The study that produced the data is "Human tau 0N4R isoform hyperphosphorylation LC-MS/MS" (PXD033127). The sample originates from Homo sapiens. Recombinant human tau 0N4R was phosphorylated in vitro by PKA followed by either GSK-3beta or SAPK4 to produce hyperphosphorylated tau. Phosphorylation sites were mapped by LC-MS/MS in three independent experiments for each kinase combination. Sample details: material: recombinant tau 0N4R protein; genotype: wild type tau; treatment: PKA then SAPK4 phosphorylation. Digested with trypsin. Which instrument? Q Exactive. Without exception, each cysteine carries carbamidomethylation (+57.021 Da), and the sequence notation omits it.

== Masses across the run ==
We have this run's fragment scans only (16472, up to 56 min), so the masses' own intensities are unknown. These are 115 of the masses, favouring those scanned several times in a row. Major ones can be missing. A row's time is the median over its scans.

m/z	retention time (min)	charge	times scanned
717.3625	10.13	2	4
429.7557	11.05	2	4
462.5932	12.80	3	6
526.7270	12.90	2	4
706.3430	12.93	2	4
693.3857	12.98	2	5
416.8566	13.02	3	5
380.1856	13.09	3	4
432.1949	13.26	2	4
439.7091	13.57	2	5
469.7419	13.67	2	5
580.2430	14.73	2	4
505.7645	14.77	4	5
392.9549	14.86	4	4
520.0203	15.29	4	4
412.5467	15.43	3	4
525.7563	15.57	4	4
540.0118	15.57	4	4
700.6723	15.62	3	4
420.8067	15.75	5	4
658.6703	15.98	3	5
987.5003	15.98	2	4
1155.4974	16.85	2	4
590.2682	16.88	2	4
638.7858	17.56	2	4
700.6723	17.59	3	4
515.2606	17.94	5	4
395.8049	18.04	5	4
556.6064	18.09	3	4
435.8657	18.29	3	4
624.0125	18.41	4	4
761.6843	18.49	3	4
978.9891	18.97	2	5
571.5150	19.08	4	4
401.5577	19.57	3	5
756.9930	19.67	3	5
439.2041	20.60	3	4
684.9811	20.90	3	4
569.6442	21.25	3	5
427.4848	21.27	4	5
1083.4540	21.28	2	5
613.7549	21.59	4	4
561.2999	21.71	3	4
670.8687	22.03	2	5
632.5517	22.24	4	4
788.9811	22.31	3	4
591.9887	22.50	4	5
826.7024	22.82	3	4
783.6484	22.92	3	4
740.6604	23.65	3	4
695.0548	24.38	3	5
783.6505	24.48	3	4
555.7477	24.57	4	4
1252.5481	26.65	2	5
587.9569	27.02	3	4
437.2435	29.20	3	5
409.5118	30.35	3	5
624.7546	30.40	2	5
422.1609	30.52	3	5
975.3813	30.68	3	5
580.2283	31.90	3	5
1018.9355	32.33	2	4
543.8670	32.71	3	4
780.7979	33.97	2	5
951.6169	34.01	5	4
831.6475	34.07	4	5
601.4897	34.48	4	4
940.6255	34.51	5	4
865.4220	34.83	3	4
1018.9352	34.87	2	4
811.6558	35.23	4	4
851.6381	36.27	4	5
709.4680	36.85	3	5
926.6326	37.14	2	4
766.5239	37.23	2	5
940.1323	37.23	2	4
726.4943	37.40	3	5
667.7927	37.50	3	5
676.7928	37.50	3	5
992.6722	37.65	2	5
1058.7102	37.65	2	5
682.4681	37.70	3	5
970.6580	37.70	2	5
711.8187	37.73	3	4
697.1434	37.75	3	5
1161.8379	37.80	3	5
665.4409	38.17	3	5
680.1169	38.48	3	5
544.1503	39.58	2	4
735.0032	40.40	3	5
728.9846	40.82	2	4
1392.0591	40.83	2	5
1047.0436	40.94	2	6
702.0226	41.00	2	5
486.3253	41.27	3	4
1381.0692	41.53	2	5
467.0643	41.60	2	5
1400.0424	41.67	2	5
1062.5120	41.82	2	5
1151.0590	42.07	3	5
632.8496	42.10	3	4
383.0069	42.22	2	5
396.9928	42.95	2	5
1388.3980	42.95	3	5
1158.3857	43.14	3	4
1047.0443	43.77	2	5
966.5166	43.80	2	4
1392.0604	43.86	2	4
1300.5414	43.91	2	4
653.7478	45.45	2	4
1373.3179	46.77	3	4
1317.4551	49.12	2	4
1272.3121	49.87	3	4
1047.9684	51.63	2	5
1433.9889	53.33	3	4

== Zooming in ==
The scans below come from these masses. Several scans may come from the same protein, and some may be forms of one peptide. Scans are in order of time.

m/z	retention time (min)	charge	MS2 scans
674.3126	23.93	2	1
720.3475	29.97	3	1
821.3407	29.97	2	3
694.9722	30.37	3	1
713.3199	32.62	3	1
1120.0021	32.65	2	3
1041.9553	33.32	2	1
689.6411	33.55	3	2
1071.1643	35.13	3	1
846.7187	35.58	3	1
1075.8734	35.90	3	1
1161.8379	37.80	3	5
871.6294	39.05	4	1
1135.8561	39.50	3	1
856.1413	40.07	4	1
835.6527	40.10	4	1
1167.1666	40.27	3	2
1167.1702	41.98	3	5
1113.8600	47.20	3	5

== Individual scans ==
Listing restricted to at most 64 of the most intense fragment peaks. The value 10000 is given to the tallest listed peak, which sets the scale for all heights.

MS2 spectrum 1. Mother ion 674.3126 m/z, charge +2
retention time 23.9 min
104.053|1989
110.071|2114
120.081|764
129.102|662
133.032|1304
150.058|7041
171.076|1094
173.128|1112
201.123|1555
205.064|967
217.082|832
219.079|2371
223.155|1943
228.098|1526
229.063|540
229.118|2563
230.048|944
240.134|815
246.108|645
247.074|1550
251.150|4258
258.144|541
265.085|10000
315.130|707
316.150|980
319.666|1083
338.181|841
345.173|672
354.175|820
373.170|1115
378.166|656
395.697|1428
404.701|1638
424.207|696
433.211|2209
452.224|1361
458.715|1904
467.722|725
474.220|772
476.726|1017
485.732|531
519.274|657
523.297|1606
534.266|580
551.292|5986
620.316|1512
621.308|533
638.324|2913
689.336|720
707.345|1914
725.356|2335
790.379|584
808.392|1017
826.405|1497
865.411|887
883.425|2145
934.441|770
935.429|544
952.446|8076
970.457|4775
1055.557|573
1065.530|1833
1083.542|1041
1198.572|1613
Top candidate: HLSNVSSTGSIDM
Confidence in the match: almost certain
Source protein: Microtubule-associated protein tau (MAPT, P10636)
Fragment matches: {"Imm-M": 104.053, "Imm-H": 110.071, "y1": 150.058, "internal LS-CO": 173.128, "internal LS": 201.123, "a2": 223.155, "internal STG-H2O": 228.098, "internal ID": 229.118, "internal GSI-H2O": 240.134, "internal STG": 246.108, "y2-H2O": 247.074, "b2": 251.150, "internal GSI": 258.144, "y2": 265.085, "internal SID": 316.150, "b6++": 319.666, "b3": 338.181, "b7-H2O++": 354.175, "internal GSID": 373.170, "y3": 378.166, "b8-H2O++": 404.701, "b9-H2O++": 433.211, "b4": 452.224, "b10-H2O++": 476.726, "b10++": 485.732, "a5": 523.297, "b5-NH3": 534.266, "b5": 551.292, "b6-H2O": 620.316, "b6": 638.324, "b7-H2O": 707.345, "b7": 725.356, "b8-H2O": 808.392, "b8": 826.405, "b9-H2O": 865.411, "b9": 883.425, "b10-H2O": 952.446, "b10": 970.457, "b11-H2O": 1065.530, "b11": 1083.542, "b12": 1198.572}

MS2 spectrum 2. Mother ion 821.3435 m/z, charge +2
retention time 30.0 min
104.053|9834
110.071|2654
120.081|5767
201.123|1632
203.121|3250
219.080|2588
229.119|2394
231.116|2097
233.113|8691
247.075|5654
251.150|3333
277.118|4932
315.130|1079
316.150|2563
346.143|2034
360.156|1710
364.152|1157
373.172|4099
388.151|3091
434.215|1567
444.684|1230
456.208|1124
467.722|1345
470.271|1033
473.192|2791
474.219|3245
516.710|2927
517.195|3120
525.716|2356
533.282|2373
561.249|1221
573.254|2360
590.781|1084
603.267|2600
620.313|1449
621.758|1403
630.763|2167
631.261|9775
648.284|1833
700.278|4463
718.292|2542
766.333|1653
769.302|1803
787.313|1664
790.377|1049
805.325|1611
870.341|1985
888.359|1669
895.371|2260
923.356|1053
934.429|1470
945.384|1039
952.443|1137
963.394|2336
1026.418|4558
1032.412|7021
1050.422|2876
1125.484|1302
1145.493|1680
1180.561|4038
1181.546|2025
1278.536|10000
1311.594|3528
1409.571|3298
Top candidate: HLS[Phospho]NVSSTGSIDMVD
Confidence in the match: almost certain
Source protein: Microtubule-associated protein tau (MAPT, P10636)
Fragment matches: {"Imm-M": 104.053, "Imm-H": 110.071, "internal SI": 201.123, "internal MV-CO": 203.121, "internal DM-CO": 219.080, "internal ID": 229.119, "internal MV": 231.116, "y2": 233.113, "internal DM": 247.075, "b2": 251.150, "internal SID": 316.150, "y3-H2O": 346.143, "internal IDM": 360.156, "y3": 364.152, "internal GSID": 373.172, "b4-H3PO4": 434.215, "b8-H2O++": 444.684, "b9-H2O++": 473.192, "b10-H2O++": 516.710, "b10++": 525.716, "b5-H3PO4": 533.282, "b11-H2O++": 573.254, "b12-H3PO4++": 590.781, "a5": 603.267, "b6-H3PO4": 620.313, "b12-H2O++": 630.763, "b5": 631.261, "b6-H2O": 700.278, "b6": 718.292, "b7-H2O": 787.313, "b7": 805.325, "b8-H2O": 888.359, "b9-H2O": 945.384, "b10-H3PO4": 952.443, "b9": 963.394, "b10-H2O": 1032.412, "b10": 1050.422, "b11-H2O": 1145.493, "b12-H3PO4": 1180.561, "b12": 1278.536, "b13-H3PO4": 1311.594, "b13": 1409.571}

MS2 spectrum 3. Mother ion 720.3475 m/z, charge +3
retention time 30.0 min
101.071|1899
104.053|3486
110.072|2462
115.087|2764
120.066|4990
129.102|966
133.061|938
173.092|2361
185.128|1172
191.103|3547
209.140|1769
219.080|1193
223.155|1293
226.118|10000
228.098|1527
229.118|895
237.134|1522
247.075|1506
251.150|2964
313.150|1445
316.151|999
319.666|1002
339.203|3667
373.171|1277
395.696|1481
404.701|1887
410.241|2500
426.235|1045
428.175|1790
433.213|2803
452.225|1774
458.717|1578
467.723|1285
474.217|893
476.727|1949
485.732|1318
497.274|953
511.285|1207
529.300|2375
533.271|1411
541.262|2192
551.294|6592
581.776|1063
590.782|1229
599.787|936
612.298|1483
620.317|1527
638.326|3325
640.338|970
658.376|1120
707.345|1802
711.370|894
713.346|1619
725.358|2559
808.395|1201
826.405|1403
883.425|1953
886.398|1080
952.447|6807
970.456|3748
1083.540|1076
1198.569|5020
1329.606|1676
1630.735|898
Against scan 1, this peptide measures about 811.41 Da heavier. Shared peaks include that scan's b6++, b7, b8, b9, b10, b10++, b11 and b12.
Top candidate: HLSNVSSTGSIDMVDSPQLAT
Confidence in the match: almost certain
Source protein: Microtubule-associated protein tau (MAPT, P10636)
Fragment matches: {"Imm-Q": 101.071, "Imm-M": 104.053, "Imm-H": 110.072, "y1": 120.066, "y2-H2O": 173.092, "internal LA": 185.128, "y2": 191.103, "internal DM-CO": 219.080, "a2": 223.155, "internal PQ": 226.118, "internal ID": 229.118, "internal DM": 247.075, "b2": 251.150, "internal SPQ": 313.150, "internal SID": 316.151, "b6++": 319.666, "internal PQL": 339.203, "internal GSID": 373.171, "b8-H2O++": 404.701, "internal PQLA": 410.241, "internal SPQL": 426.235, "internal DSPQ": 428.175, "b9-H2O++": 433.213, "b4": 452.225, "b10-H2O++": 476.727, "b10++": 485.732, "y5-H2O": 511.285, "y5": 529.300, "b11-H2O++": 533.271, "b5": 551.294, "b12-H2O++": 590.782, "b12++": 599.787, "b6-H2O": 620.317, "b6": 638.326, "b7-H2O": 707.345, "y7-H2O": 713.346, "b7": 725.358, "b8-H2O": 808.395, "b8": 826.405, "b9": 883.425, "b10-H2O": 952.447, "b10": 970.456, "b11": 1083.540, "b12": 1198.569, "b13": 1329.606, "b16": 1630.735}

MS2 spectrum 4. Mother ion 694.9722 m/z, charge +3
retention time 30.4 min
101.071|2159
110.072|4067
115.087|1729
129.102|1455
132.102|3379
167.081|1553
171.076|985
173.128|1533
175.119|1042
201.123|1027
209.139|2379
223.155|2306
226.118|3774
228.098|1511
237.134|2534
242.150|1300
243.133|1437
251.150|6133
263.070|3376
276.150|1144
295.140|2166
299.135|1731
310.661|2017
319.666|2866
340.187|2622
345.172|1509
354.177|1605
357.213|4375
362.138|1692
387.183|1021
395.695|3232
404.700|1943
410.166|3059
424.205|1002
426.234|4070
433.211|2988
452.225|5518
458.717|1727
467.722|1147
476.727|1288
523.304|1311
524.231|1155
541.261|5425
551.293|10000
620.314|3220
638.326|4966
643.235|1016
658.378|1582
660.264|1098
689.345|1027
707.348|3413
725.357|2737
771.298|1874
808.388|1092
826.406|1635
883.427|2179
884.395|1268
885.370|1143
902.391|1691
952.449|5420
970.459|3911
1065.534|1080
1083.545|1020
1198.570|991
Against scan 3, the neutral mass is about 76.13 Da lighter. The peaks in common include scan 3's b6, b6++, b7, b8, b9, b10, b11 and b12.
Top candidate: HLSNVSSTGSIDM[Oxidation]VDS[Phospho]PQL
Confidence in the match: almost certain
Source protein: Microtubule-associated protein tau (MAPT, P10636)
Fragment matches: {"Imm-Q": 101.071, "Imm-H": 110.072, "y1": 132.102, "internal LS-CO": 173.128, "internal LS": 201.123, "a2": 223.155, "internal PQ": 226.118, "y2-H2O": 242.150, "y2-NH3": 243.133, "b2": 251.150, "internal DM[Oxidation]": 263.070, "b5++": 276.150, "b6-H2O++": 310.661, "b6++": 319.666, "y3-NH3": 340.187, "b7-H2O++": 354.177, "y3": 357.213, "internal DM[Oxidation]V": 362.138, "b8-H2O++": 404.700, "y4-H3PO4": 426.234, "b9-H2O++": 433.211, "b4": 452.225, "b10-H2O++": 476.727, "y5-H3PO4": 541.261, "b5": 551.293, "b6-H2O": 620.314, "b6": 638.326, "b7-H2O": 707.348, "b7": 725.357, "b8-H2O": 808.388, "b8": 826.406, "b9": 883.427, "y8-H3PO4": 902.391, "b10-H2O": 952.449, "b10": 970.459, "b11-H2O": 1065.534, "b11": 1083.545, "b12": 1198.570}

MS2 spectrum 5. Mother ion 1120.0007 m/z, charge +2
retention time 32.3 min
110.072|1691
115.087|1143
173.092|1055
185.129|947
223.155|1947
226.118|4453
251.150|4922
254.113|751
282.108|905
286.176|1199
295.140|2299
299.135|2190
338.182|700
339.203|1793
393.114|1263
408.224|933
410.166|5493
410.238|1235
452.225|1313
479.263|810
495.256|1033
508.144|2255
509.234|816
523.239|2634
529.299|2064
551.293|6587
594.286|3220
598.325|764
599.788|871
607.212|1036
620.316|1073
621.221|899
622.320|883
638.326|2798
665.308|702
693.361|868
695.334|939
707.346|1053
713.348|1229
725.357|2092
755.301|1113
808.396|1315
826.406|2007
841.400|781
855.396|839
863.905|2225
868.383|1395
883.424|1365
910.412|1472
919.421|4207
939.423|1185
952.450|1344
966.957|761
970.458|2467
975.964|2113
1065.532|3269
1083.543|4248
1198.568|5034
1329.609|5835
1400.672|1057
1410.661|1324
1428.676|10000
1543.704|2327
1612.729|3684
Compared with scan 3, this peptide measures about 79.97 Da heavier. Shared peaks include that scan's b8, b9, b10, b11, b12, b12++, b13 and y5.
Top candidate: HLSNVSSTGSIDMVDS[Phospho]PQLAT
Confidence in the match: almost certain
Source protein: Microtubule-associated protein tau (MAPT, P10636)
Fragment matches: {"Imm-H": 110.072, "y2-H2O": 173.092, "internal LA": 185.129, "a2": 223.155, "internal PQ": 226.118, "b2": 251.150, "y3-H2O": 286.176, "b3": 338.182, "internal PQL": 339.203, "internal S[Phospho]PQ": 393.114, "internal PQLA": 410.238, "b4": 452.225, "internal DS[Phospho]PQ": 508.144, "y5": 529.299, "b5": 551.293, "y6-H3PO4": 598.325, "b12++": 599.788, "b6-H2O": 620.316, "b6": 638.326, "b13++": 665.308, "b7-H2O": 707.346, "y7-H3PO4": 713.348, "b7": 725.357, "b8-H2O": 808.396, "b8": 826.406, "b17-H3PO4++": 855.396, "b9": 883.424, "b18-H3PO4++": 919.421, "b10-H2O": 952.450, "b10": 970.458, "b19-H3PO4++": 975.964, "b11-H2O": 1065.532, "b11": 1083.543, "b12": 1198.568, "b13": 1329.609, "b14-H2O": 1410.661, "b14": 1428.676, "b15": 1543.704, "b16-H3PO4": 1612.729}

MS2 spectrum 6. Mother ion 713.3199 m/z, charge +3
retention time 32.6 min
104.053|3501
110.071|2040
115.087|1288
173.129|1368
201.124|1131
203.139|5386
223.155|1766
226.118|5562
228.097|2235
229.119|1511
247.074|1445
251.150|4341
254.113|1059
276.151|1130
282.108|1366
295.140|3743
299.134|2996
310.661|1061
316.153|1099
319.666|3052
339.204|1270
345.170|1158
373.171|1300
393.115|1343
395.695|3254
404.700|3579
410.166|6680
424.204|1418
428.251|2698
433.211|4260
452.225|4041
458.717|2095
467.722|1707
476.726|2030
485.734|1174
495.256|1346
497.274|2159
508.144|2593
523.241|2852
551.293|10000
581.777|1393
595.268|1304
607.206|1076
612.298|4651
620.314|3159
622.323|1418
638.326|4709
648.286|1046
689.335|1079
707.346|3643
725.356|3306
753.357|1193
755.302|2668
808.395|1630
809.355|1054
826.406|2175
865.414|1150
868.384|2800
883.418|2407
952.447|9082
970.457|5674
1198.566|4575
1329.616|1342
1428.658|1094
Compared with scan 5, the neutral mass is about 101.05 Da lighter. Recurring here: scan 5's b5, b6, b7, b8, b9, b10, b12 and b13. Moved by the same mass: scan 5's y5 to 428.251 (y4 here).
Top candidate: HLSNVSSTGSIDMVDS[Phospho]PQLA
Confidence in the match: almost certain
Source protein: Microtubule-associated protein tau (MAPT, P10636)
Fragment matches: {"Imm-M": 104.053, "Imm-H": 110.071, "internal LS-CO": 173.129, "internal LS": 201.124, "y2": 203.139, "a2": 223.155, "internal PQ": 226.118, "internal ID": 229.119, "internal DM": 247.074, "b2": 251.150, "b5++": 276.151, "b6-H2O++": 310.661, "internal SID": 316.153, "b6++": 319.666, "internal PQL": 339.204, "internal GSID": 373.171, "internal S[Phospho]PQ": 393.115, "b8-H2O++": 404.700, "y4": 428.251, "b9-H2O++": 433.211, "b4": 452.225, "b10-H2O++": 476.726, "b10++": 485.734, "y5-H3PO4": 497.274, "internal DS[Phospho]PQ": 508.144, "b5": 551.293, "y6-H3PO4": 612.298, "b6-H2O": 620.314, "b6": 638.326, "b7-H2O": 707.346, "b7": 725.356, "b8-H2O": 808.395, "b8": 826.406, "b9-H2O": 865.414, "b9": 883.418, "b10-H2O": 952.447, "b10": 970.457, "b12": 1198.566, "b13": 1329.616}

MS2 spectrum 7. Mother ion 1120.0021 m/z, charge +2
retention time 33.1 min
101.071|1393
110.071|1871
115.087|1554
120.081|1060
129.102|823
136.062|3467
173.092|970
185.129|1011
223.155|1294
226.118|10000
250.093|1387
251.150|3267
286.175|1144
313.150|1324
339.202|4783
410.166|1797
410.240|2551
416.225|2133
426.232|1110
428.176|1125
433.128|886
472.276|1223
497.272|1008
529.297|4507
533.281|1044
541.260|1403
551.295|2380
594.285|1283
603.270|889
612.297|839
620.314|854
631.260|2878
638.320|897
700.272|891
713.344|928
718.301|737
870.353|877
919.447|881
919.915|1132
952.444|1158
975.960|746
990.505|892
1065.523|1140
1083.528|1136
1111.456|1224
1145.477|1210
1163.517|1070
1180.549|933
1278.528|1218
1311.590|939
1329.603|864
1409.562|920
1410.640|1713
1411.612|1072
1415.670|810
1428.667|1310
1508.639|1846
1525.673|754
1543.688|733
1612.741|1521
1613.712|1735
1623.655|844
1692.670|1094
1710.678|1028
Top candidate: HLS[Phospho]NVSSTGSIDMVDSPQLAT
Confidence in the match: less likely
Not ruled out: HLSNVSS[Phospho]TGSIDMVDSPQLAT (less likely); HLSNVSST[Phospho]GSIDMVDSPQLAT (less likely); HLSNVS[Phospho]STGSIDMVDSPQLAT (less likely)
Source protein: Microtubule-associated protein tau (MAPT, P10636)
Fragment matches (top candidate): {"Imm-Q": 101.071, "Imm-H": 110.071, "y2-H2O": 173.092, "a2": 223.155, "b2": 251.150, "y3-H2O": 286.175, "internal SPQ": 313.150, "internal PQL": 339.202, "internal PQLA": 410.240, "internal SPQL": 426.232, "internal DSPQ": 428.176, "y5": 529.297, "b5-H3PO4": 533.281, "b6-H3PO4": 620.314, "b5": 631.260, "b6-H2O": 700.272, "y7-H2O": 713.344, "b6": 718.301, "b10-H3PO4": 952.444, "b19-H3PO4++": 975.960, "b11-H3PO4": 1065.523, "b11-H2O": 1145.477, "b11": 1163.517, "b12-H3PO4": 1180.549, "b12": 1278.528, "b13-H3PO4": 1311.590, "b13": 1409.562, "b14-H3PO4": 1410.640, "b14": 1508.639, "b15-H3PO4": 1525.673, "b16-H3PO4": 1612.741, "b15": 1623.655, "b16-H2O": 1692.670, "b16": 1710.678}

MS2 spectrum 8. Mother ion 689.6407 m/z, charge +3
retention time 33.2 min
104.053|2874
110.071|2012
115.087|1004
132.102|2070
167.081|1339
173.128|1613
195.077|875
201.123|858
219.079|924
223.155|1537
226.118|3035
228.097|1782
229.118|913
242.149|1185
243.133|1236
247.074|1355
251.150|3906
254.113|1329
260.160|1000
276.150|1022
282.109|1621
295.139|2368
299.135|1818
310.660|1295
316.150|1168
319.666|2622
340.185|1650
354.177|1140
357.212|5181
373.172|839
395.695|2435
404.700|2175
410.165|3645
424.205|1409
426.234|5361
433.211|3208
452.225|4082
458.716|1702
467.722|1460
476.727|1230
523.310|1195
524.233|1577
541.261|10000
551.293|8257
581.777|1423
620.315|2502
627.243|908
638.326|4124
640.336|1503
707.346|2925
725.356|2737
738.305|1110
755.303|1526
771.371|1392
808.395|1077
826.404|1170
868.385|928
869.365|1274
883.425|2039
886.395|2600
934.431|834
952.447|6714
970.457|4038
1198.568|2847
Against scan 4, the neutral mass is about 15.99 Da lighter. Shared peaks include scan 4's b6++, b7, b8, b9, b10, b12, y1 and y3.
Top candidate: HLSNVSSTGSIDMVDS[Phospho]PQL
Confidence in the match: almost certain
Source protein: Microtubule-associated protein tau (MAPT, P10636)
Fragment matches: {"Imm-M": 104.053, "Imm-H": 110.071, "y1": 132.102, "internal LS-CO": 173.128, "internal LS": 201.123, "internal DM-CO": 219.079, "a2": 223.155, "internal PQ": 226.118, "internal ID": 229.118, "y2-H2O": 242.149, "y2-NH3": 243.133, "internal DM": 247.074, "b2": 251.150, "y2": 260.160, "b5++": 276.150, "b6-H2O++": 310.660, "internal SID": 316.150, "b6++": 319.666, "y3-NH3": 340.185, "b7-H2O++": 354.177, "y3": 357.212, "internal GSID": 373.172, "b8-H2O++": 404.700, "y4-H3PO4": 426.234, "b9-H2O++": 433.211, "b4": 452.225, "b10-H2O++": 476.727, "y5-H3PO4": 541.261, "b5": 551.293, "b6-H2O": 620.315, "b6": 638.326, "b7-H2O": 707.346, "b7": 725.356, "y6": 738.305, "y7-H3PO4": 771.371, "b8-H2O": 808.395, "b8": 826.404, "b9": 883.425, "y8-H3PO4": 886.395, "b10-H2O": 952.447, "b10": 970.457, "b12": 1198.568}

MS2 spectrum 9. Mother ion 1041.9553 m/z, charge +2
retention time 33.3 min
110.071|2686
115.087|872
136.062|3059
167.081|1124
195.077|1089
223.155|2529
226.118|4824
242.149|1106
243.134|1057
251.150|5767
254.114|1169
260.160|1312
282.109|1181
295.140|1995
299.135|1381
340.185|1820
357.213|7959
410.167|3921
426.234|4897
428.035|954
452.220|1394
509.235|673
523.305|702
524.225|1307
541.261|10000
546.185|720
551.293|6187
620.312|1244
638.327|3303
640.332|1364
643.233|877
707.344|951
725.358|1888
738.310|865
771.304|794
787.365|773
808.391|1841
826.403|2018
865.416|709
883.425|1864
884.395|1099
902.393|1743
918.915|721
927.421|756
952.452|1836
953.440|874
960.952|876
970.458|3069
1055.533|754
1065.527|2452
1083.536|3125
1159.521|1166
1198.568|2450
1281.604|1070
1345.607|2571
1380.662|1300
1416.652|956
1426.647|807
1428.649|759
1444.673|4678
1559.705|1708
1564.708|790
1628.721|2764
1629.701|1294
Same neutral mass as scan 4, in a different charge state, but 3 min later. Recurring here: scan 4's b6, b7, b8, b9, b10, b11, b12 and y3.
Top candidate: HLSNVSSTGSIDM[Oxidation]VDS[Phospho]PQL
Confidence in the match: almost certain
Source protein: Microtubule-associated protein tau (MAPT, P10636)
Fragment matches: {"Imm-H": 110.071, "a2": 223.155, "internal PQ": 226.118, "y2-H2O": 242.149, "y2-NH3": 243.134, "b2": 251.150, "y2": 260.160, "y3-NH3": 340.185, "y3": 357.213, "y4-H3PO4": 426.234, "b4": 452.220, "y5-H3PO4": 541.261, "b5": 551.293, "b6-H2O": 620.312, "b6": 638.327, "y6-H3PO4": 640.332, "b7-H2O": 707.344, "b7": 725.358, "y6": 738.310, "y7-H3PO4": 787.365, "b8-H2O": 808.391, "b8": 826.403, "b9-H2O": 865.416, "b9": 883.425, "y8-H3PO4": 902.393, "b18-H3PO4++": 927.421, "b10-H2O": 952.452, "b10-NH3": 953.440, "b10": 970.458, "b11-H2O": 1065.527, "b11": 1083.536, "y11-H3PO4": 1159.521, "b12": 1198.568, "b13-CH4SO": 1281.604, "b13": 1345.607, "b14": 1444.673, "b15": 1559.705, "b16-H3PO4": 1628.721}

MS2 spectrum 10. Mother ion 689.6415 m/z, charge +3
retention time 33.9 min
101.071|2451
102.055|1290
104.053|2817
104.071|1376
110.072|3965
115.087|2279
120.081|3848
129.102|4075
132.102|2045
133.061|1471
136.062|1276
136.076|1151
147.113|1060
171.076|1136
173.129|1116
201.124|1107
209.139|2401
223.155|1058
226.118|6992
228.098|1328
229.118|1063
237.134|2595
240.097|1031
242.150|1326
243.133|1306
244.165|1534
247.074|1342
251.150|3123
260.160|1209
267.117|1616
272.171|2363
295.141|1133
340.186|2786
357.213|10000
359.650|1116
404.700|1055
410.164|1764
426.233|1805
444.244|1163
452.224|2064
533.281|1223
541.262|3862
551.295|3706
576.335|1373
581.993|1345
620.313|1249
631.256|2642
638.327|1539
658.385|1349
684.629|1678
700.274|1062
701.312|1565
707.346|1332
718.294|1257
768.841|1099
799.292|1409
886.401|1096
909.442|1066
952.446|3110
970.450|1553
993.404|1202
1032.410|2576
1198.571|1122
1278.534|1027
The same precursor as scan 8. A modification may sit on another residue here, which would move the fragments between the two sites. Recurring here: that scan's b2, b4, b5, y1, y2 and y3.
Top candidate: HLSNVS[Phospho]STGSIDMVDSPQL
Confidence in the match: about even
Not ruled out: HLSNVSS[Phospho]TGSIDMVDSPQL (less likely); HLSNVSST[Phospho]GSIDMVDSPQL (less likely)
Source protein: Microtubule-associated protein tau (MAPT, P10636)
Fragment matches (top candidate): {"Imm-Q": 101.071, "Imm-M": 104.053, "Imm-H": 110.072, "y1": 132.102, "internal LS-CO": 173.129, "internal LS": 201.124, "a2": 223.155, "internal PQ": 226.118, "internal ID": 229.118, "y2-H2O": 242.150, "y2-NH3": 243.133, "internal DM": 247.074, "b2": 251.150, "y2": 260.160, "y3-NH3": 340.186, "y3": 357.213, "b6++": 359.650, "b8-H3PO4++": 404.700, "y4-H2O": 426.233, "y4": 444.244, "b4": 452.224, "b5-H2O": 533.281, "y5-H2O": 541.262, "b5": 551.295, "b6-H3PO4": 620.313, "b12-NH3++": 631.256, "b6-H2O": 700.274, "b7-H3PO4": 707.346, "b6": 718.294, "y8-H2O": 886.401, "b10-H3PO4": 952.446, "b10-H2O": 1032.410, "b12": 1278.534}

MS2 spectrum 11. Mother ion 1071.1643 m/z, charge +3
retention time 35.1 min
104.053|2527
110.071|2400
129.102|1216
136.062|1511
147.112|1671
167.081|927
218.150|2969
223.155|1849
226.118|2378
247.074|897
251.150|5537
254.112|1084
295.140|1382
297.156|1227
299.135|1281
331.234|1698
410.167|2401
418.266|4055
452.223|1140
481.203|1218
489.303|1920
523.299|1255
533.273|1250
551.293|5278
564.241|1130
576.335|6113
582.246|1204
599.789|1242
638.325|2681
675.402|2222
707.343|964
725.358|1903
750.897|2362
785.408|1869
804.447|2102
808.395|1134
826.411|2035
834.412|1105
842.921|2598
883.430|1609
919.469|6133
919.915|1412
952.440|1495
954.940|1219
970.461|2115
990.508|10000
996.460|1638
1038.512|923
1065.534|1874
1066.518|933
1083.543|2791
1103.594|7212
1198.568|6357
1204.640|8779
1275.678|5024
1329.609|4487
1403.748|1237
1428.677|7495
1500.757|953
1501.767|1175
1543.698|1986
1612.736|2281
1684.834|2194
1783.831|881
Against scan 9, this peptide measures about 1128.58 Da heavier. Recurring here: that scan's b5, b6, b7, b8, b9, b10, b11 and b12.
Top candidate: HLSNVSSTGSIDMVDS[Phospho]P[Oxidation]QLATLADEVSASLA
Confidence in the match: highly likely
Source protein: Microtubule-associated protein tau (MAPT, P10636)
Fragment matches: {"Imm-M": 104.053, "Imm-H": 110.071, "a2": 223.155, "internal DM": 247.074, "b2": 251.150, "b4": 452.223, "a5": 523.299, "b5": 551.293, "b12++": 599.789, "b6": 638.325, "b7-H2O": 707.343, "b7": 725.358, "b8-H2O": 808.395, "b8": 826.411, "b9": 883.430, "b10-H2O": 952.440, "b10": 970.461, "precursor-H3PO4+++": 1038.512, "b11-H2O": 1065.534, "b11-NH3": 1066.518, "b11": 1083.543, "b12": 1198.568, "b13": 1329.609, "b14": 1428.677, "y15": 1501.767, "b15": 1543.698, "b16-H3PO4": 1612.736}

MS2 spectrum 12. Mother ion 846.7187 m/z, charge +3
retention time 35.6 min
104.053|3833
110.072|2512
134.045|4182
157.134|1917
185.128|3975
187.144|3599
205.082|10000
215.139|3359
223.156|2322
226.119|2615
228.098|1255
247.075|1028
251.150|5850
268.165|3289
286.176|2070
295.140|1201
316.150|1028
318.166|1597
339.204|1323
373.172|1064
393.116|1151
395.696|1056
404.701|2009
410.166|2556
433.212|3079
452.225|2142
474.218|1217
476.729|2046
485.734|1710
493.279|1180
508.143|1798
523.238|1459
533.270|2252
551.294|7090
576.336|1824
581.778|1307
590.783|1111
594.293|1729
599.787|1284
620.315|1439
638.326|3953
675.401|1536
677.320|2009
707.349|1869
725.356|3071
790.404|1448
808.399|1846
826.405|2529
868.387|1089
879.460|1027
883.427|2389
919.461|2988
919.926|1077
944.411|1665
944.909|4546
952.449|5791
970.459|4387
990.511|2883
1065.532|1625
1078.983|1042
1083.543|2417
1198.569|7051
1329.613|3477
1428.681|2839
Against scan 5, the neutral mass is about 299.15 Da heavier. The peaks in common include that scan's b8, b9, b10, b11, b12, b12++, b13 and b14.
Top candidate: HLSNVSSTGSIDMVDS[Phospho]PQLATLAD
Confidence in the match: highly likely
Source protein: Microtubule-associated protein tau (MAPT, P10636)
Fragment matches: {"Imm-M": 104.053, "Imm-H": 110.072, "y1": 134.045, "internal LA-CO": 157.134, "internal LA": 185.128, "internal TL-CO": 187.144, "y2": 205.082, "internal TL": 215.139, "a2": 223.156, "internal PQ": 226.119, "internal DM": 247.075, "b2": 251.150, "internal LAT-H2O": 268.165, "internal LAT": 286.176, "internal SID": 316.150, "y3": 318.166, "internal PQL": 339.204, "internal GSID": 373.172, "internal S[Phospho]PQ": 393.116, "b8-H2O++": 404.701, "b9-H2O++": 433.212, "b4": 452.225, "b10-H2O++": 476.729, "b10++": 485.734, "internal DS[Phospho]PQ": 508.143, "b11-H2O++": 533.270, "b5": 551.294, "b12-H2O++": 590.783, "b12++": 599.787, "b6-H2O": 620.315, "b6": 638.326, "b7-H2O": 707.349, "b7": 725.356, "b8-H2O": 808.399, "b8": 826.405, "b9": 883.427, "b10-H2O": 952.449, "b10": 970.459, "b11-H2O": 1065.532, "b11": 1083.543, "b12": 1198.569, "b13": 1329.613, "b14": 1428.681}

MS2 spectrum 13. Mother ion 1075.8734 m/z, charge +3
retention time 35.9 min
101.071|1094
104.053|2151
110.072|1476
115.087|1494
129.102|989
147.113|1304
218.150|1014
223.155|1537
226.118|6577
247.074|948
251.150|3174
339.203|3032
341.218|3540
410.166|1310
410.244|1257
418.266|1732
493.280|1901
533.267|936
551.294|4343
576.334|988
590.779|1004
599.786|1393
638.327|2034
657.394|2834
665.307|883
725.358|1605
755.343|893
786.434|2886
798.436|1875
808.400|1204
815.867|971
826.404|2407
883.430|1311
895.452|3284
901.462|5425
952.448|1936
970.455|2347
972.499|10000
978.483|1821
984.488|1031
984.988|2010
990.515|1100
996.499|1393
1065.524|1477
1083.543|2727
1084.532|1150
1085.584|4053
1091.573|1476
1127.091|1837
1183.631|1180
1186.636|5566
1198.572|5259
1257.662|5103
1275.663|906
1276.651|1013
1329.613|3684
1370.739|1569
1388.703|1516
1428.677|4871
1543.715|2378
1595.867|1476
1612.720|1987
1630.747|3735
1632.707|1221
Top candidate: no peptide assigned

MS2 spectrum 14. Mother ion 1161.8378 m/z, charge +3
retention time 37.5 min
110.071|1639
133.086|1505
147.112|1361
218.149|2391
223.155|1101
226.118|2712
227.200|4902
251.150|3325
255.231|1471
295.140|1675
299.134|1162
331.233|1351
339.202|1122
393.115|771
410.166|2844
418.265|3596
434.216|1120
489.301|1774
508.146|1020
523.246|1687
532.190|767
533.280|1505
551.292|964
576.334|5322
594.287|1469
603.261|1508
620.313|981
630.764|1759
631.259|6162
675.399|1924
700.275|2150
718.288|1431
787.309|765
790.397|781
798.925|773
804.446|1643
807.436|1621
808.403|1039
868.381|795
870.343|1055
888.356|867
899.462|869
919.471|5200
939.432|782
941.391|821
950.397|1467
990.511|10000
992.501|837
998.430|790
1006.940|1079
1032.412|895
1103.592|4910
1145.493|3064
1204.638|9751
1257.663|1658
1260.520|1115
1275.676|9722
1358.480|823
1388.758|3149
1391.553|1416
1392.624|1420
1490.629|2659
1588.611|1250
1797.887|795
Against scan 2, the neutral mass is about 1841.82 Da heavier. The peaks in common include scan 2's b2, b5 and b6.
Top candidate: HLS[Phospho]NVSSTGS[Phospho]IDMVDS[Phospho]PQLATLADEVSASLAK
Confidence in the match: about even
Not ruled out: HLS[Phospho]NVSS[Phospho]TGSIDMVDS[Phospho]PQLATLADEVSASLAK (less likely); HLS[Phospho]NVSST[Phospho]GSIDMVDS[Phospho]PQLATLADEVSASLAK (less likely)
Source protein: Microtubule-associated protein tau (MAPT, P10636)
Fragment matches (top candidate): {"Imm-H": 110.071, "y1": 147.112, "y2": 218.149, "a2": 223.155, "internal PQ": 226.118, "b2": 251.150, "y3": 331.233, "internal PQL": 339.202, "internal S[Phospho]PQ": 393.115, "y4": 418.265, "b4-H3PO4": 434.216, "y5": 489.301, "internal DS[Phospho]PQ": 508.146, "b4": 532.190, "b5-H3PO4": 533.280, "y6": 576.334, "a5": 603.261, "b6-H3PO4": 620.313, "b12-H3PO4++": 630.764, "b5": 631.259, "y7": 675.399, "b6-H2O": 700.275, "b6": 718.288, "b7-H2O": 787.309, "y16-NH3++": 798.925, "y8": 804.446, "y16++": 807.436, "b8-H2O": 888.356, "y18-H3PO4++": 899.462, "y9": 919.471, "y10": 990.511, "b10-H3PO4": 1032.412, "y11": 1103.592, "b11-H3PO4": 1145.493, "y12": 1204.638, "y13-H2O": 1257.663, "b12-H3PO4": 1260.520, "y13": 1275.676, "y14": 1388.758, "b13-H3PO4": 1391.553, "b14-H3PO4": 1490.629, "b14": 1588.611}

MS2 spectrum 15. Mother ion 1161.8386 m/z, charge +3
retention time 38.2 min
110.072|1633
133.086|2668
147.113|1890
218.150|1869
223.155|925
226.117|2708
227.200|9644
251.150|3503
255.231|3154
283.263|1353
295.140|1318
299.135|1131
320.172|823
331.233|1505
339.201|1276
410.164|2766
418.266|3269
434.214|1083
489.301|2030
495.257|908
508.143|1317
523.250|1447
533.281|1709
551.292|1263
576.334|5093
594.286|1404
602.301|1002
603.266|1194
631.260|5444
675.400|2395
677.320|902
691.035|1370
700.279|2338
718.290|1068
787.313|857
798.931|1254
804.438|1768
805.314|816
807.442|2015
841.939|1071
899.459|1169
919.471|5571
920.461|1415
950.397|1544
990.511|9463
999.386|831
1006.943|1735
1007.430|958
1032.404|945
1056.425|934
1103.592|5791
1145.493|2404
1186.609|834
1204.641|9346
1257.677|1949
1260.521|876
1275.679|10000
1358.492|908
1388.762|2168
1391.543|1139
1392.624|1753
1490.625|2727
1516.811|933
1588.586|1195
Top candidate: HLS[Phospho]NVSSTGS[Phospho]IDMVDS[Phospho]PQLATLADEVSASLAK
Confidence in the match: about even
Not ruled out: HLS[Phospho]NVSST[Phospho]GSIDMVDS[Phospho]PQLATLADEVSASLAK (less likely); HLS[Phospho]NVSS[Phospho]TGSIDMVDS[Phospho]PQLATLADEVSASLAK (less likely)
Source protein: Microtubule-associated protein tau (MAPT, P10636)
Fragment matches (top candidate): {"Imm-H": 110.072, "y1": 147.113, "y2": 218.150, "a2": 223.155, "internal PQ": 226.117, "b2": 251.150, "b3-H3PO4": 320.172, "y3": 331.233, "internal PQL": 339.201, "y4": 418.266, "b4-H3PO4": 434.214, "y5": 489.301, "internal DS[Phospho]PQ": 508.143, "b5-H3PO4": 533.281, "y6": 576.334, "a5": 603.266, "b5": 631.260, "y7": 675.400, "b6-H2O": 700.279, "b6": 718.290, "b7-H2O": 787.313, "y16-NH3++": 798.931, "y8": 804.438, "b7": 805.314, "y16++": 807.442, "y17-H3PO4++": 841.939, "y18-H3PO4++": 899.459, "y9": 919.471, "y10": 990.511, "b18-H3PO4++": 999.386, "b10-H3PO4": 1032.404, "y11": 1103.592, "b11-H3PO4": 1145.493, "y12": 1204.641, "y13-H2O": 1257.677, "b12-H3PO4": 1260.521, "y13": 1275.679, "b12": 1358.492, "y14": 1388.762, "b13-H3PO4": 1391.543, "b14-H3PO4": 1490.625, "y15": 1516.811, "b14": 1588.586}

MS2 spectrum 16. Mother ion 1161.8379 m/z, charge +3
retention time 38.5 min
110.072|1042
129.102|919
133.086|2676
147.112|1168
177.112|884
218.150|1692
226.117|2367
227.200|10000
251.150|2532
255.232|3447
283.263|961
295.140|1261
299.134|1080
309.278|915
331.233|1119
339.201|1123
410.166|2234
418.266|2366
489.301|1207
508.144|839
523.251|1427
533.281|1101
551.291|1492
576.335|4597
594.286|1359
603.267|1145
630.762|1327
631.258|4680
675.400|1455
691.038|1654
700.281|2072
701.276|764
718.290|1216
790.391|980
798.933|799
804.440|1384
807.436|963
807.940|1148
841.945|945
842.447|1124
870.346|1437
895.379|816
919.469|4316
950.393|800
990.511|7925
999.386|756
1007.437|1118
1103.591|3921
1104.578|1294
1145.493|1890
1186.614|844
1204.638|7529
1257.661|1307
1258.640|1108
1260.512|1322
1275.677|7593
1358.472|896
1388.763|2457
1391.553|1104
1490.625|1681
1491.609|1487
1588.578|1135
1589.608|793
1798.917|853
Top candidate: HLS[Phospho]NVSSTGS[Phospho]IDMVDS[Phospho]PQLATLADEVSASLAK
Confidence in the match: less likely
Not ruled out: HLS[Phospho]NVSST[Phospho]GSIDMVDS[Phospho]PQLATLADEVSASLAK (less likely); HLS[Phospho]NVSS[Phospho]TGSIDMVDS[Phospho]PQLATLADEVSASLAK (less likely); HLSNVS[Phospho]STGS[Phospho]IDMVDS[Phospho]PQLATLADEVSASLAK (less likely)
Source protein: Microtubule-associated protein tau (MAPT, P10636)
Fragment matches (top candidate): {"Imm-H": 110.072, "y1-H2O": 129.102, "y1": 147.112, "y2": 218.150, "internal PQ": 226.117, "b2": 251.150, "y3": 331.233, "internal PQL": 339.201, "y4": 418.266, "y5": 489.301, "internal DS[Phospho]PQ": 508.144, "b5-H3PO4": 533.281, "y6": 576.335, "a5": 603.267, "b12-H3PO4++": 630.762, "b5": 631.258, "y7": 675.400, "b6-H2O": 700.281, "b6": 718.290, "y16-NH3++": 798.933, "y8": 804.440, "y16++": 807.436, "y16++ isotope": 807.940, "y17-H3PO4++": 841.945, "y17-H3PO4++ isotope": 842.447, "y9": 919.469, "y10": 990.511, "b18-H3PO4++": 999.386, "y11": 1103.591, "b11-H3PO4": 1145.493, "y12": 1204.638, "y13-H2O": 1257.661, "y13-NH3": 1258.640, "b12-H3PO4": 1260.512, "y13": 1275.677, "y14": 1388.763, "b13-H3PO4": 1391.553, "b14-H3PO4": 1490.625}

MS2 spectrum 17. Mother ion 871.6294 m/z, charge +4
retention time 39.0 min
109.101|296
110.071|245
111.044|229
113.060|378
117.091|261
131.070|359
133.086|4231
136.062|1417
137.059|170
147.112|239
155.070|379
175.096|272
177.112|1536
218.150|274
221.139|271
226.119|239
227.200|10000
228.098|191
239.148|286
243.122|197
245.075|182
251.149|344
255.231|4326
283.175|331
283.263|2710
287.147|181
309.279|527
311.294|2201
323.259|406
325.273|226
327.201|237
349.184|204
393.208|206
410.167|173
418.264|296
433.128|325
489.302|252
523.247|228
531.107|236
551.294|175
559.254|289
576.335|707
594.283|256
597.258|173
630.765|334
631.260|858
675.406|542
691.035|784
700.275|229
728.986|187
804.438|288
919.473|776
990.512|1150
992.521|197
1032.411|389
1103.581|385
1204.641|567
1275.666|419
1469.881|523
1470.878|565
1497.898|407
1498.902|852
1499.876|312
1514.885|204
Top candidate: HLS[Phospho]NVS[Phospho]STGSIDMVDS[Phospho]PQLATLADEVSASLAK
Confidence in the match: less likely
Not ruled out: HLS[Phospho]NVSSTGS[Phospho]IDMVDS[Phospho]PQLATLADEVSASLAK (less likely); HLS[Phospho]NVSS[Phospho]TGSIDMVDS[Phospho]PQLATLADEVSASLAK (less likely); HLS[Phospho]NVSST[Phospho]GSIDMVDS[Phospho]PQLATLADEVSASLAK (less likely)
Source protein: Microtubule-associated protein tau (MAPT, P10636), if the peptide is right
Fragment matches (top candidate): {"Imm-H": 110.071, "y1": 147.112, "y2": 218.150, "b2": 251.149, "y4": 418.264, "y5": 489.302, "y6": 576.335, "b12-H3PO4++": 630.765, "b5": 631.260, "y7": 675.406, "b6-H3PO4": 700.275, "y8": 804.438, "y9": 919.473, "y10": 990.512, "b10-H3PO4": 1032.411, "y11": 1103.581, "y12": 1204.641, "y13": 1275.666}

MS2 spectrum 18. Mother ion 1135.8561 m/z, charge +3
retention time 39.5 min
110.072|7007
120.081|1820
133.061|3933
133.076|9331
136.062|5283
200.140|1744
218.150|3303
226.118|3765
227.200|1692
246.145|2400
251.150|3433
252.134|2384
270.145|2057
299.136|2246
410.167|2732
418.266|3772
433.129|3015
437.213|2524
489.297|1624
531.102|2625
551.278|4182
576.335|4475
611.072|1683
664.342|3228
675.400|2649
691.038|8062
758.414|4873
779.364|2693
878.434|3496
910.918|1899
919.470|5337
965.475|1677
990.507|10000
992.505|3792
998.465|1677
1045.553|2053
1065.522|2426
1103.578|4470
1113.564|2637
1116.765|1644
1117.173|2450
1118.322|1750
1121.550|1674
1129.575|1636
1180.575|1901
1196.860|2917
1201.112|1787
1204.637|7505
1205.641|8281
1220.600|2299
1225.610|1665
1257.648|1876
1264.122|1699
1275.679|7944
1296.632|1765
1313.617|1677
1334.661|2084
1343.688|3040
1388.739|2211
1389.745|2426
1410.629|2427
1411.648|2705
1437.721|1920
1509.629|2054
Top candidate: HLSNVS[Phospho]STGSIDMVDS[Phospho]PQLATLADEVSASLAK with an M+2 precursor
Confidence in the match: less likely
Not ruled out: HLSNVSS[Phospho]TGSIDMVDS[Phospho]PQLATLADEVSASLAK with an M+2 precursor (less likely); HLSNVSST[Phospho]GSIDMVDS[Phospho]PQLATLADEVSASLAK with an M+2 precursor (less likely); HLSNVSSTGS[Phospho]IDMVDS[Phospho]PQLATLADEVSASLAK with an M+2 precursor (less likely)
Source protein: Microtubule-associated protein tau (MAPT, P10636), if the peptide is right
Fragment matches (top candidate): {"Imm-H": 110.072, "y2-H2O": 200.140, "y2": 218.150, "b2": 251.150, "y4": 418.266, "y5": 489.297, "y6": 576.335, "y7": 675.400, "y9": 919.470, "y10": 990.507, "b11-H3PO4": 1065.522, "y11": 1103.578, "y12": 1204.637, "y12 isotope": 1205.641, "y13-H2O": 1257.648, "y13": 1275.679, "y14": 1388.739, "y14 isotope": 1389.745}

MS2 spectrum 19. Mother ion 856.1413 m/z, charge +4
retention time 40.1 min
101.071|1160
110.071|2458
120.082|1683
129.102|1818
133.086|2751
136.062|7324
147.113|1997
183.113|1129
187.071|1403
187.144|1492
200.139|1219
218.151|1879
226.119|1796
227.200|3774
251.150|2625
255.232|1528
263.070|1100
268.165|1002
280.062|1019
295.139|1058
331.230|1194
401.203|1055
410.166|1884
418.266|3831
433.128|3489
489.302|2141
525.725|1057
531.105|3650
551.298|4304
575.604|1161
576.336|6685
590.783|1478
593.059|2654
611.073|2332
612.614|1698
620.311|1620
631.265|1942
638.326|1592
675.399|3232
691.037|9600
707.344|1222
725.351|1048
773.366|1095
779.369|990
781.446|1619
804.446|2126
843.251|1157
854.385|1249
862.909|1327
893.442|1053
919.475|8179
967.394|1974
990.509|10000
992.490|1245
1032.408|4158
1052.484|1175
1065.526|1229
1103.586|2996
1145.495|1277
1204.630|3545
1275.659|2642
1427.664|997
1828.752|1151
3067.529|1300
Top candidate: HLSNVSST[Phospho]GSIDM[Oxidation]VDS[Phospho]PQLATLADEVSASLAK with an M+2 precursor
Confidence in the match: more likely than not
Not ruled out: HLSNVSS[Phospho]TGSIDM[Oxidation]VDS[Phospho]PQLATLADEVSASLAK with an M+2 precursor (less likely); HLSNVSSTGS[Phospho]IDM[Oxidation]VDS[Phospho]PQLATLADEVSASLAK with an M+2 precursor (less likely)
Source protein: Microtubule-associated protein tau (MAPT, P10636)
Fragment matches (top candidate): {"Imm-Q": 101.071, "Imm-H": 110.071, "y1-H2O": 129.102, "y1": 147.113, "internal AD": 187.071, "y2-H2O": 200.139, "y2": 218.151, "internal PQ": 226.119, "b2": 251.150, "internal DM[Oxidation]": 263.070, "y3": 331.230, "internal TLAD": 401.203, "y4": 418.266, "y5": 489.302, "b10++": 525.725, "b5": 551.298, "y6": 576.336, "b12-H3PO4++": 590.783, "b6-H2O": 620.311, "b12-NH3++": 631.265, "b6": 638.326, "y7": 675.399, "b7-H2O": 707.344, "b7": 725.351, "y8": 804.446, "y9": 919.475, "b18-H3PO4++": 967.394, "y10": 990.509, "b10-H2O": 1032.408, "b11-H3PO4": 1065.526, "y11": 1103.586, "b11-H2O": 1145.495, "y12": 1204.630, "y13": 1275.659}

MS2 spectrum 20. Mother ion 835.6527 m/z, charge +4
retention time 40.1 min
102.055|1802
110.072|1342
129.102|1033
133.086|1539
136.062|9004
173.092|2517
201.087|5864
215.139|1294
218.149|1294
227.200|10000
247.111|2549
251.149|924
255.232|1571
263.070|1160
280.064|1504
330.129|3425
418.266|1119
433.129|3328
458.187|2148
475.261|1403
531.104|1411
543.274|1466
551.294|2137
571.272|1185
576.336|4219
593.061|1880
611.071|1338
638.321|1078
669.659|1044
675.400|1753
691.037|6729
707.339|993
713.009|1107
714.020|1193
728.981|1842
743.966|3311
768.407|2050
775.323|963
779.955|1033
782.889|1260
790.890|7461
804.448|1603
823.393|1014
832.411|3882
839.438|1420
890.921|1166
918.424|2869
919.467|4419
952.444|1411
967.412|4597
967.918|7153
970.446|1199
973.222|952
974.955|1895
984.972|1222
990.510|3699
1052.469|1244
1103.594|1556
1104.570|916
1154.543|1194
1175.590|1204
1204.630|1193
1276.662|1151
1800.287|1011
Top candidate: HLSNVSSTGSIDM[Oxidation]VDS[Phospho]PQLATLADEVSASLAK
Confidence in the match: about even
Not ruled out: HLSNVSST[Phospho]GSIDM[Oxidation]VDSPQLATLADEVSASLAK (less likely); HLSNVSS[Phospho]TGSIDM[Oxidation]VDSPQLATLADEVSASLAK (less likely); HLSNVSSTGS[Phospho]IDM[Oxidation]VDSPQLATLADEVSASLAK (less likely)
Source protein: Microtubule-associated protein tau (MAPT, P10636)
Fragment matches (top candidate): {"Imm-E": 102.055, "Imm-H": 110.072, "y1-H2O": 129.102, "y2": 218.149, "b2": 251.149, "y4": 418.266, "b5": 551.294, "y6": 576.336, "b6": 638.321, "y7": 675.400, "b7-H2O": 707.339, "y8": 804.448, "y9": 919.467, "b10-H2O": 952.444, "b18-H2O++": 967.412, "b18-H2O++ isotope": 967.918, "b10": 970.446, "y10": 990.510, "y11": 1103.594, "y12": 1204.630}

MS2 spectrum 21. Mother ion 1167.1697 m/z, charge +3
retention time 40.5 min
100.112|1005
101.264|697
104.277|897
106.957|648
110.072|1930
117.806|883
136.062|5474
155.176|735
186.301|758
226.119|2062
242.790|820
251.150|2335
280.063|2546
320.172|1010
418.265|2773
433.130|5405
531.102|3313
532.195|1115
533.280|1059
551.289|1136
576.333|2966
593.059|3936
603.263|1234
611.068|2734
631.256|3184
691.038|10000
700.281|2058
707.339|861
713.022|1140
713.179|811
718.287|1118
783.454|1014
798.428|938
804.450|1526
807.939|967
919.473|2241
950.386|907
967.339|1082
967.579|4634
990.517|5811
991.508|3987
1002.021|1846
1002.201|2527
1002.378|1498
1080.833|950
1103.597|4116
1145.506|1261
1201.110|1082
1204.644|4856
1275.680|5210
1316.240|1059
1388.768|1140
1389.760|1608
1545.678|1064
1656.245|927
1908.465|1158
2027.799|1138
Top candidate: HLS[Phospho]NVSSTGS[Phospho]IDM[Oxidation]VDS[Phospho]PQLATLADEVSASLAK
Confidence in the match: less likely
Not ruled out: HLS[Phospho]NVSST[Phospho]GSIDM[Oxidation]VDS[Phospho]PQLATLADEVSASLAK (less likely); HLS[Phospho]NVS[Phospho]STGSIDM[Oxidation]VDS[Phospho]PQLATLADEVSASLAK (less likely); HLS[Phospho]NVSS[Phospho]TGSIDM[Oxidation]VDS[Phospho]PQLATLADEVSASLAK (less likely)
Source protein: Microtubule-associated protein tau (MAPT, P10636)
Fragment matches (top candidate): {"Imm-H": 110.072, "b2": 251.150, "b3-H3PO4": 320.172, "y4": 418.265, "b4": 532.195, "b5-H3PO4": 533.280, "y6": 576.333, "a5": 603.263, "b5": 631.256, "b6-H2O": 700.281, "b7-H3PO4": 707.339, "b6": 718.287, "y16-H2O++": 798.428, "y8": 804.450, "y9": 919.473, "y10": 990.517, "y11": 1103.597, "b11-H3PO4": 1145.506, "y12": 1204.644, "y13": 1275.680, "y14": 1388.768, "y14 isotope": 1389.760}

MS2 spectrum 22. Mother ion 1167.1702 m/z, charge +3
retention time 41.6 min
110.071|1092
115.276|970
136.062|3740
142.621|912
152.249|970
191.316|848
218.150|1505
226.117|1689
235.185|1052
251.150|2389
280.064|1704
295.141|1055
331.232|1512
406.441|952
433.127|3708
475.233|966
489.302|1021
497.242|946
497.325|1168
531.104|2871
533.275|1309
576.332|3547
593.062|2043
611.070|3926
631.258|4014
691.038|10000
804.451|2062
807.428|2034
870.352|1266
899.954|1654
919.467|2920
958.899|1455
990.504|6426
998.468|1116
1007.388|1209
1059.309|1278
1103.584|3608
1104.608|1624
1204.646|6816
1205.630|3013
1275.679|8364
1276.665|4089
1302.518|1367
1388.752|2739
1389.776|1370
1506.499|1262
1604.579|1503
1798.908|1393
Top candidate: HLS[Phospho]NVSSTGS[Phospho]IDM[Oxidation]VDS[Phospho]PQLATLADEVSASLAK
Confidence in the match: less likely
Not ruled out: HLS[Phospho]NVSST[Phospho]GSIDM[Oxidation]VDS[Phospho]PQLATLADEVSASLAK (less likely); HLS[Phospho]NVSS[Phospho]TGSIDM[Oxidation]VDS[Phospho]PQLATLADEVSASLAK (less likely); HLS[Phospho]NVS[Phospho]STGSIDM[Oxidation]VDS[Phospho]PQLATLADEVSASLAK (less likely)
Source protein: Microtubule-associated protein tau (MAPT, P10636), if the peptide is right
Fragment matches (top candidate): {"Imm-H": 110.071, "y2": 218.150, "internal PQ": 226.117, "b2": 251.150, "y3": 331.232, "y5": 489.302, "b5-H3PO4": 533.275, "y6": 576.332, "b5": 631.258, "y8": 804.451, "y16++": 807.428, "y9": 919.467, "y10": 990.504, "b18-H3PO4++": 1007.388, "y11": 1103.584, "y12": 1204.646, "y13": 1275.679, "y14": 1388.752, "b14": 1604.579}

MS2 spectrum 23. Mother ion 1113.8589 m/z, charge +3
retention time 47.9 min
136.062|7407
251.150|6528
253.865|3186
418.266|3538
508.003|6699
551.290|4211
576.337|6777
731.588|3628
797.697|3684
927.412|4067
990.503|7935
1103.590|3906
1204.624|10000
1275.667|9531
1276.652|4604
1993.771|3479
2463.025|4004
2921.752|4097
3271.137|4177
Top candidate: HLSNVSSTGSIDM[Oxidation]VDS[Phospho]PQLATLADEVSASLAK
Confidence in the match: less likely
Not ruled out: HLSNVSST[Phospho]GSIDM[Oxidation]VDSPQLATLADEVSASLAK (less likely); HLSNVSSTGS[Phospho]IDM[Oxidation]VDSPQLATLADEVSASLAK (less likely); HLSNVSS[Phospho]TGSIDM[Oxidation]VDSPQLATLADEVSASLAK (less likely)
Source protein: Microtubule-associated protein tau (MAPT, P10636), if the peptide is right
Fragment matches (top candidate): {"b2": 251.150, "y4": 418.266, "b5": 551.290, "y6": 576.337, "b18-H3PO4++": 927.412, "y10": 990.503, "y11": 1103.590, "y12": 1204.624, "y13": 1275.667}

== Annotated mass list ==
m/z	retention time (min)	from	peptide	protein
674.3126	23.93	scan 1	HLSNVSSTGSIDM	MAPT
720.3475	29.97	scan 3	HLSNVSSTGSIDMVDSPQLAT	MAPT
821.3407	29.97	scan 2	HLS[Phospho]NVSSTGSIDMVD	MAPT
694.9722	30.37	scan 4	HLSNVSSTGSIDM[Oxidation]VDS[Phospho]PQL	MAPT
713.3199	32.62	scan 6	HLSNVSSTGSIDMVDS[Phospho]PQLA	MAPT
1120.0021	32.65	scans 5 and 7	HLSNVSSTGSIDMVDS[Phospho]PQLAT	MAPT
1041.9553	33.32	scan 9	HLSNVSSTGSIDM[Oxidation]VDS[Phospho]PQL	MAPT
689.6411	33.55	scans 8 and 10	HLSNVSSTGSIDMVDS[Phospho]PQL	MAPT
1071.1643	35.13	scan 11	HLSNVSSTGSIDMVDS[Phospho]P[Oxidation]QLATLADEVSASLA	MAPT
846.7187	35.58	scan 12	HLSNVSSTGSIDMVDS[Phospho]PQLATLAD	MAPT
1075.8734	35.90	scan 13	unknown	-
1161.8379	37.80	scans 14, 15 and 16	HLS[Phospho]NVSSTGS[Phospho]IDMVDS[Phospho]PQLATLADEVSASLAK (site uncertain)	MAPT
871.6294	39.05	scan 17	HLS[Phospho]NVS[Phospho]STGSIDMVDS[Phospho]PQLATLADEVSASLAK (only a guess)	MAPT, if the peptide is right
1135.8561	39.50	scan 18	HLSNVS[Phospho]STGSIDMVDS[Phospho]PQLATLADEVSASLAK with an M+2 precursor (only a guess)	MAPT, if the peptide is right
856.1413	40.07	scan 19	HLSNVSST[Phospho]GSIDM[Oxidation]VDS[Phospho]PQLATLADEVSASLAK with an M+2 precursor (site uncertain)	MAPT
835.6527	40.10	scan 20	HLSNVSSTGSIDM[Oxidation]VDS[Phospho]PQLATLADEVSASLAK (site uncertain)	MAPT
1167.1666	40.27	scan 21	HLS[Phospho]NVSSTGS[Phospho]IDM[Oxidation]VDS[Phospho]PQLATLADEVSASLAK (site uncertain)	MAPT
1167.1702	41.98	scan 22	HLS[Phospho]NVSSTGS[Phospho]IDM[Oxidation]VDS[Phospho]PQLATLADEVSASLAK (only a guess)	MAPT, if the peptide is right
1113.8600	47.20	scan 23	HLSNVSSTGSIDM[Oxidation]VDS[Phospho]PQLATLADEVSASLAK (only a guess)	MAPT, if the peptide is right

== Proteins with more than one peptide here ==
- Scans 1, 2, 3, 4, 5, 6, 7, 8, 9, 10, 11, 12, 14, 15, 16, 19, 20 and 21: 8 peptides of Microtubule-associated protein tau (MAPT, P10636). These scans cover residues 724-755 of its 758 residues. Scans 17, 18, 22 and 23 may belong here too.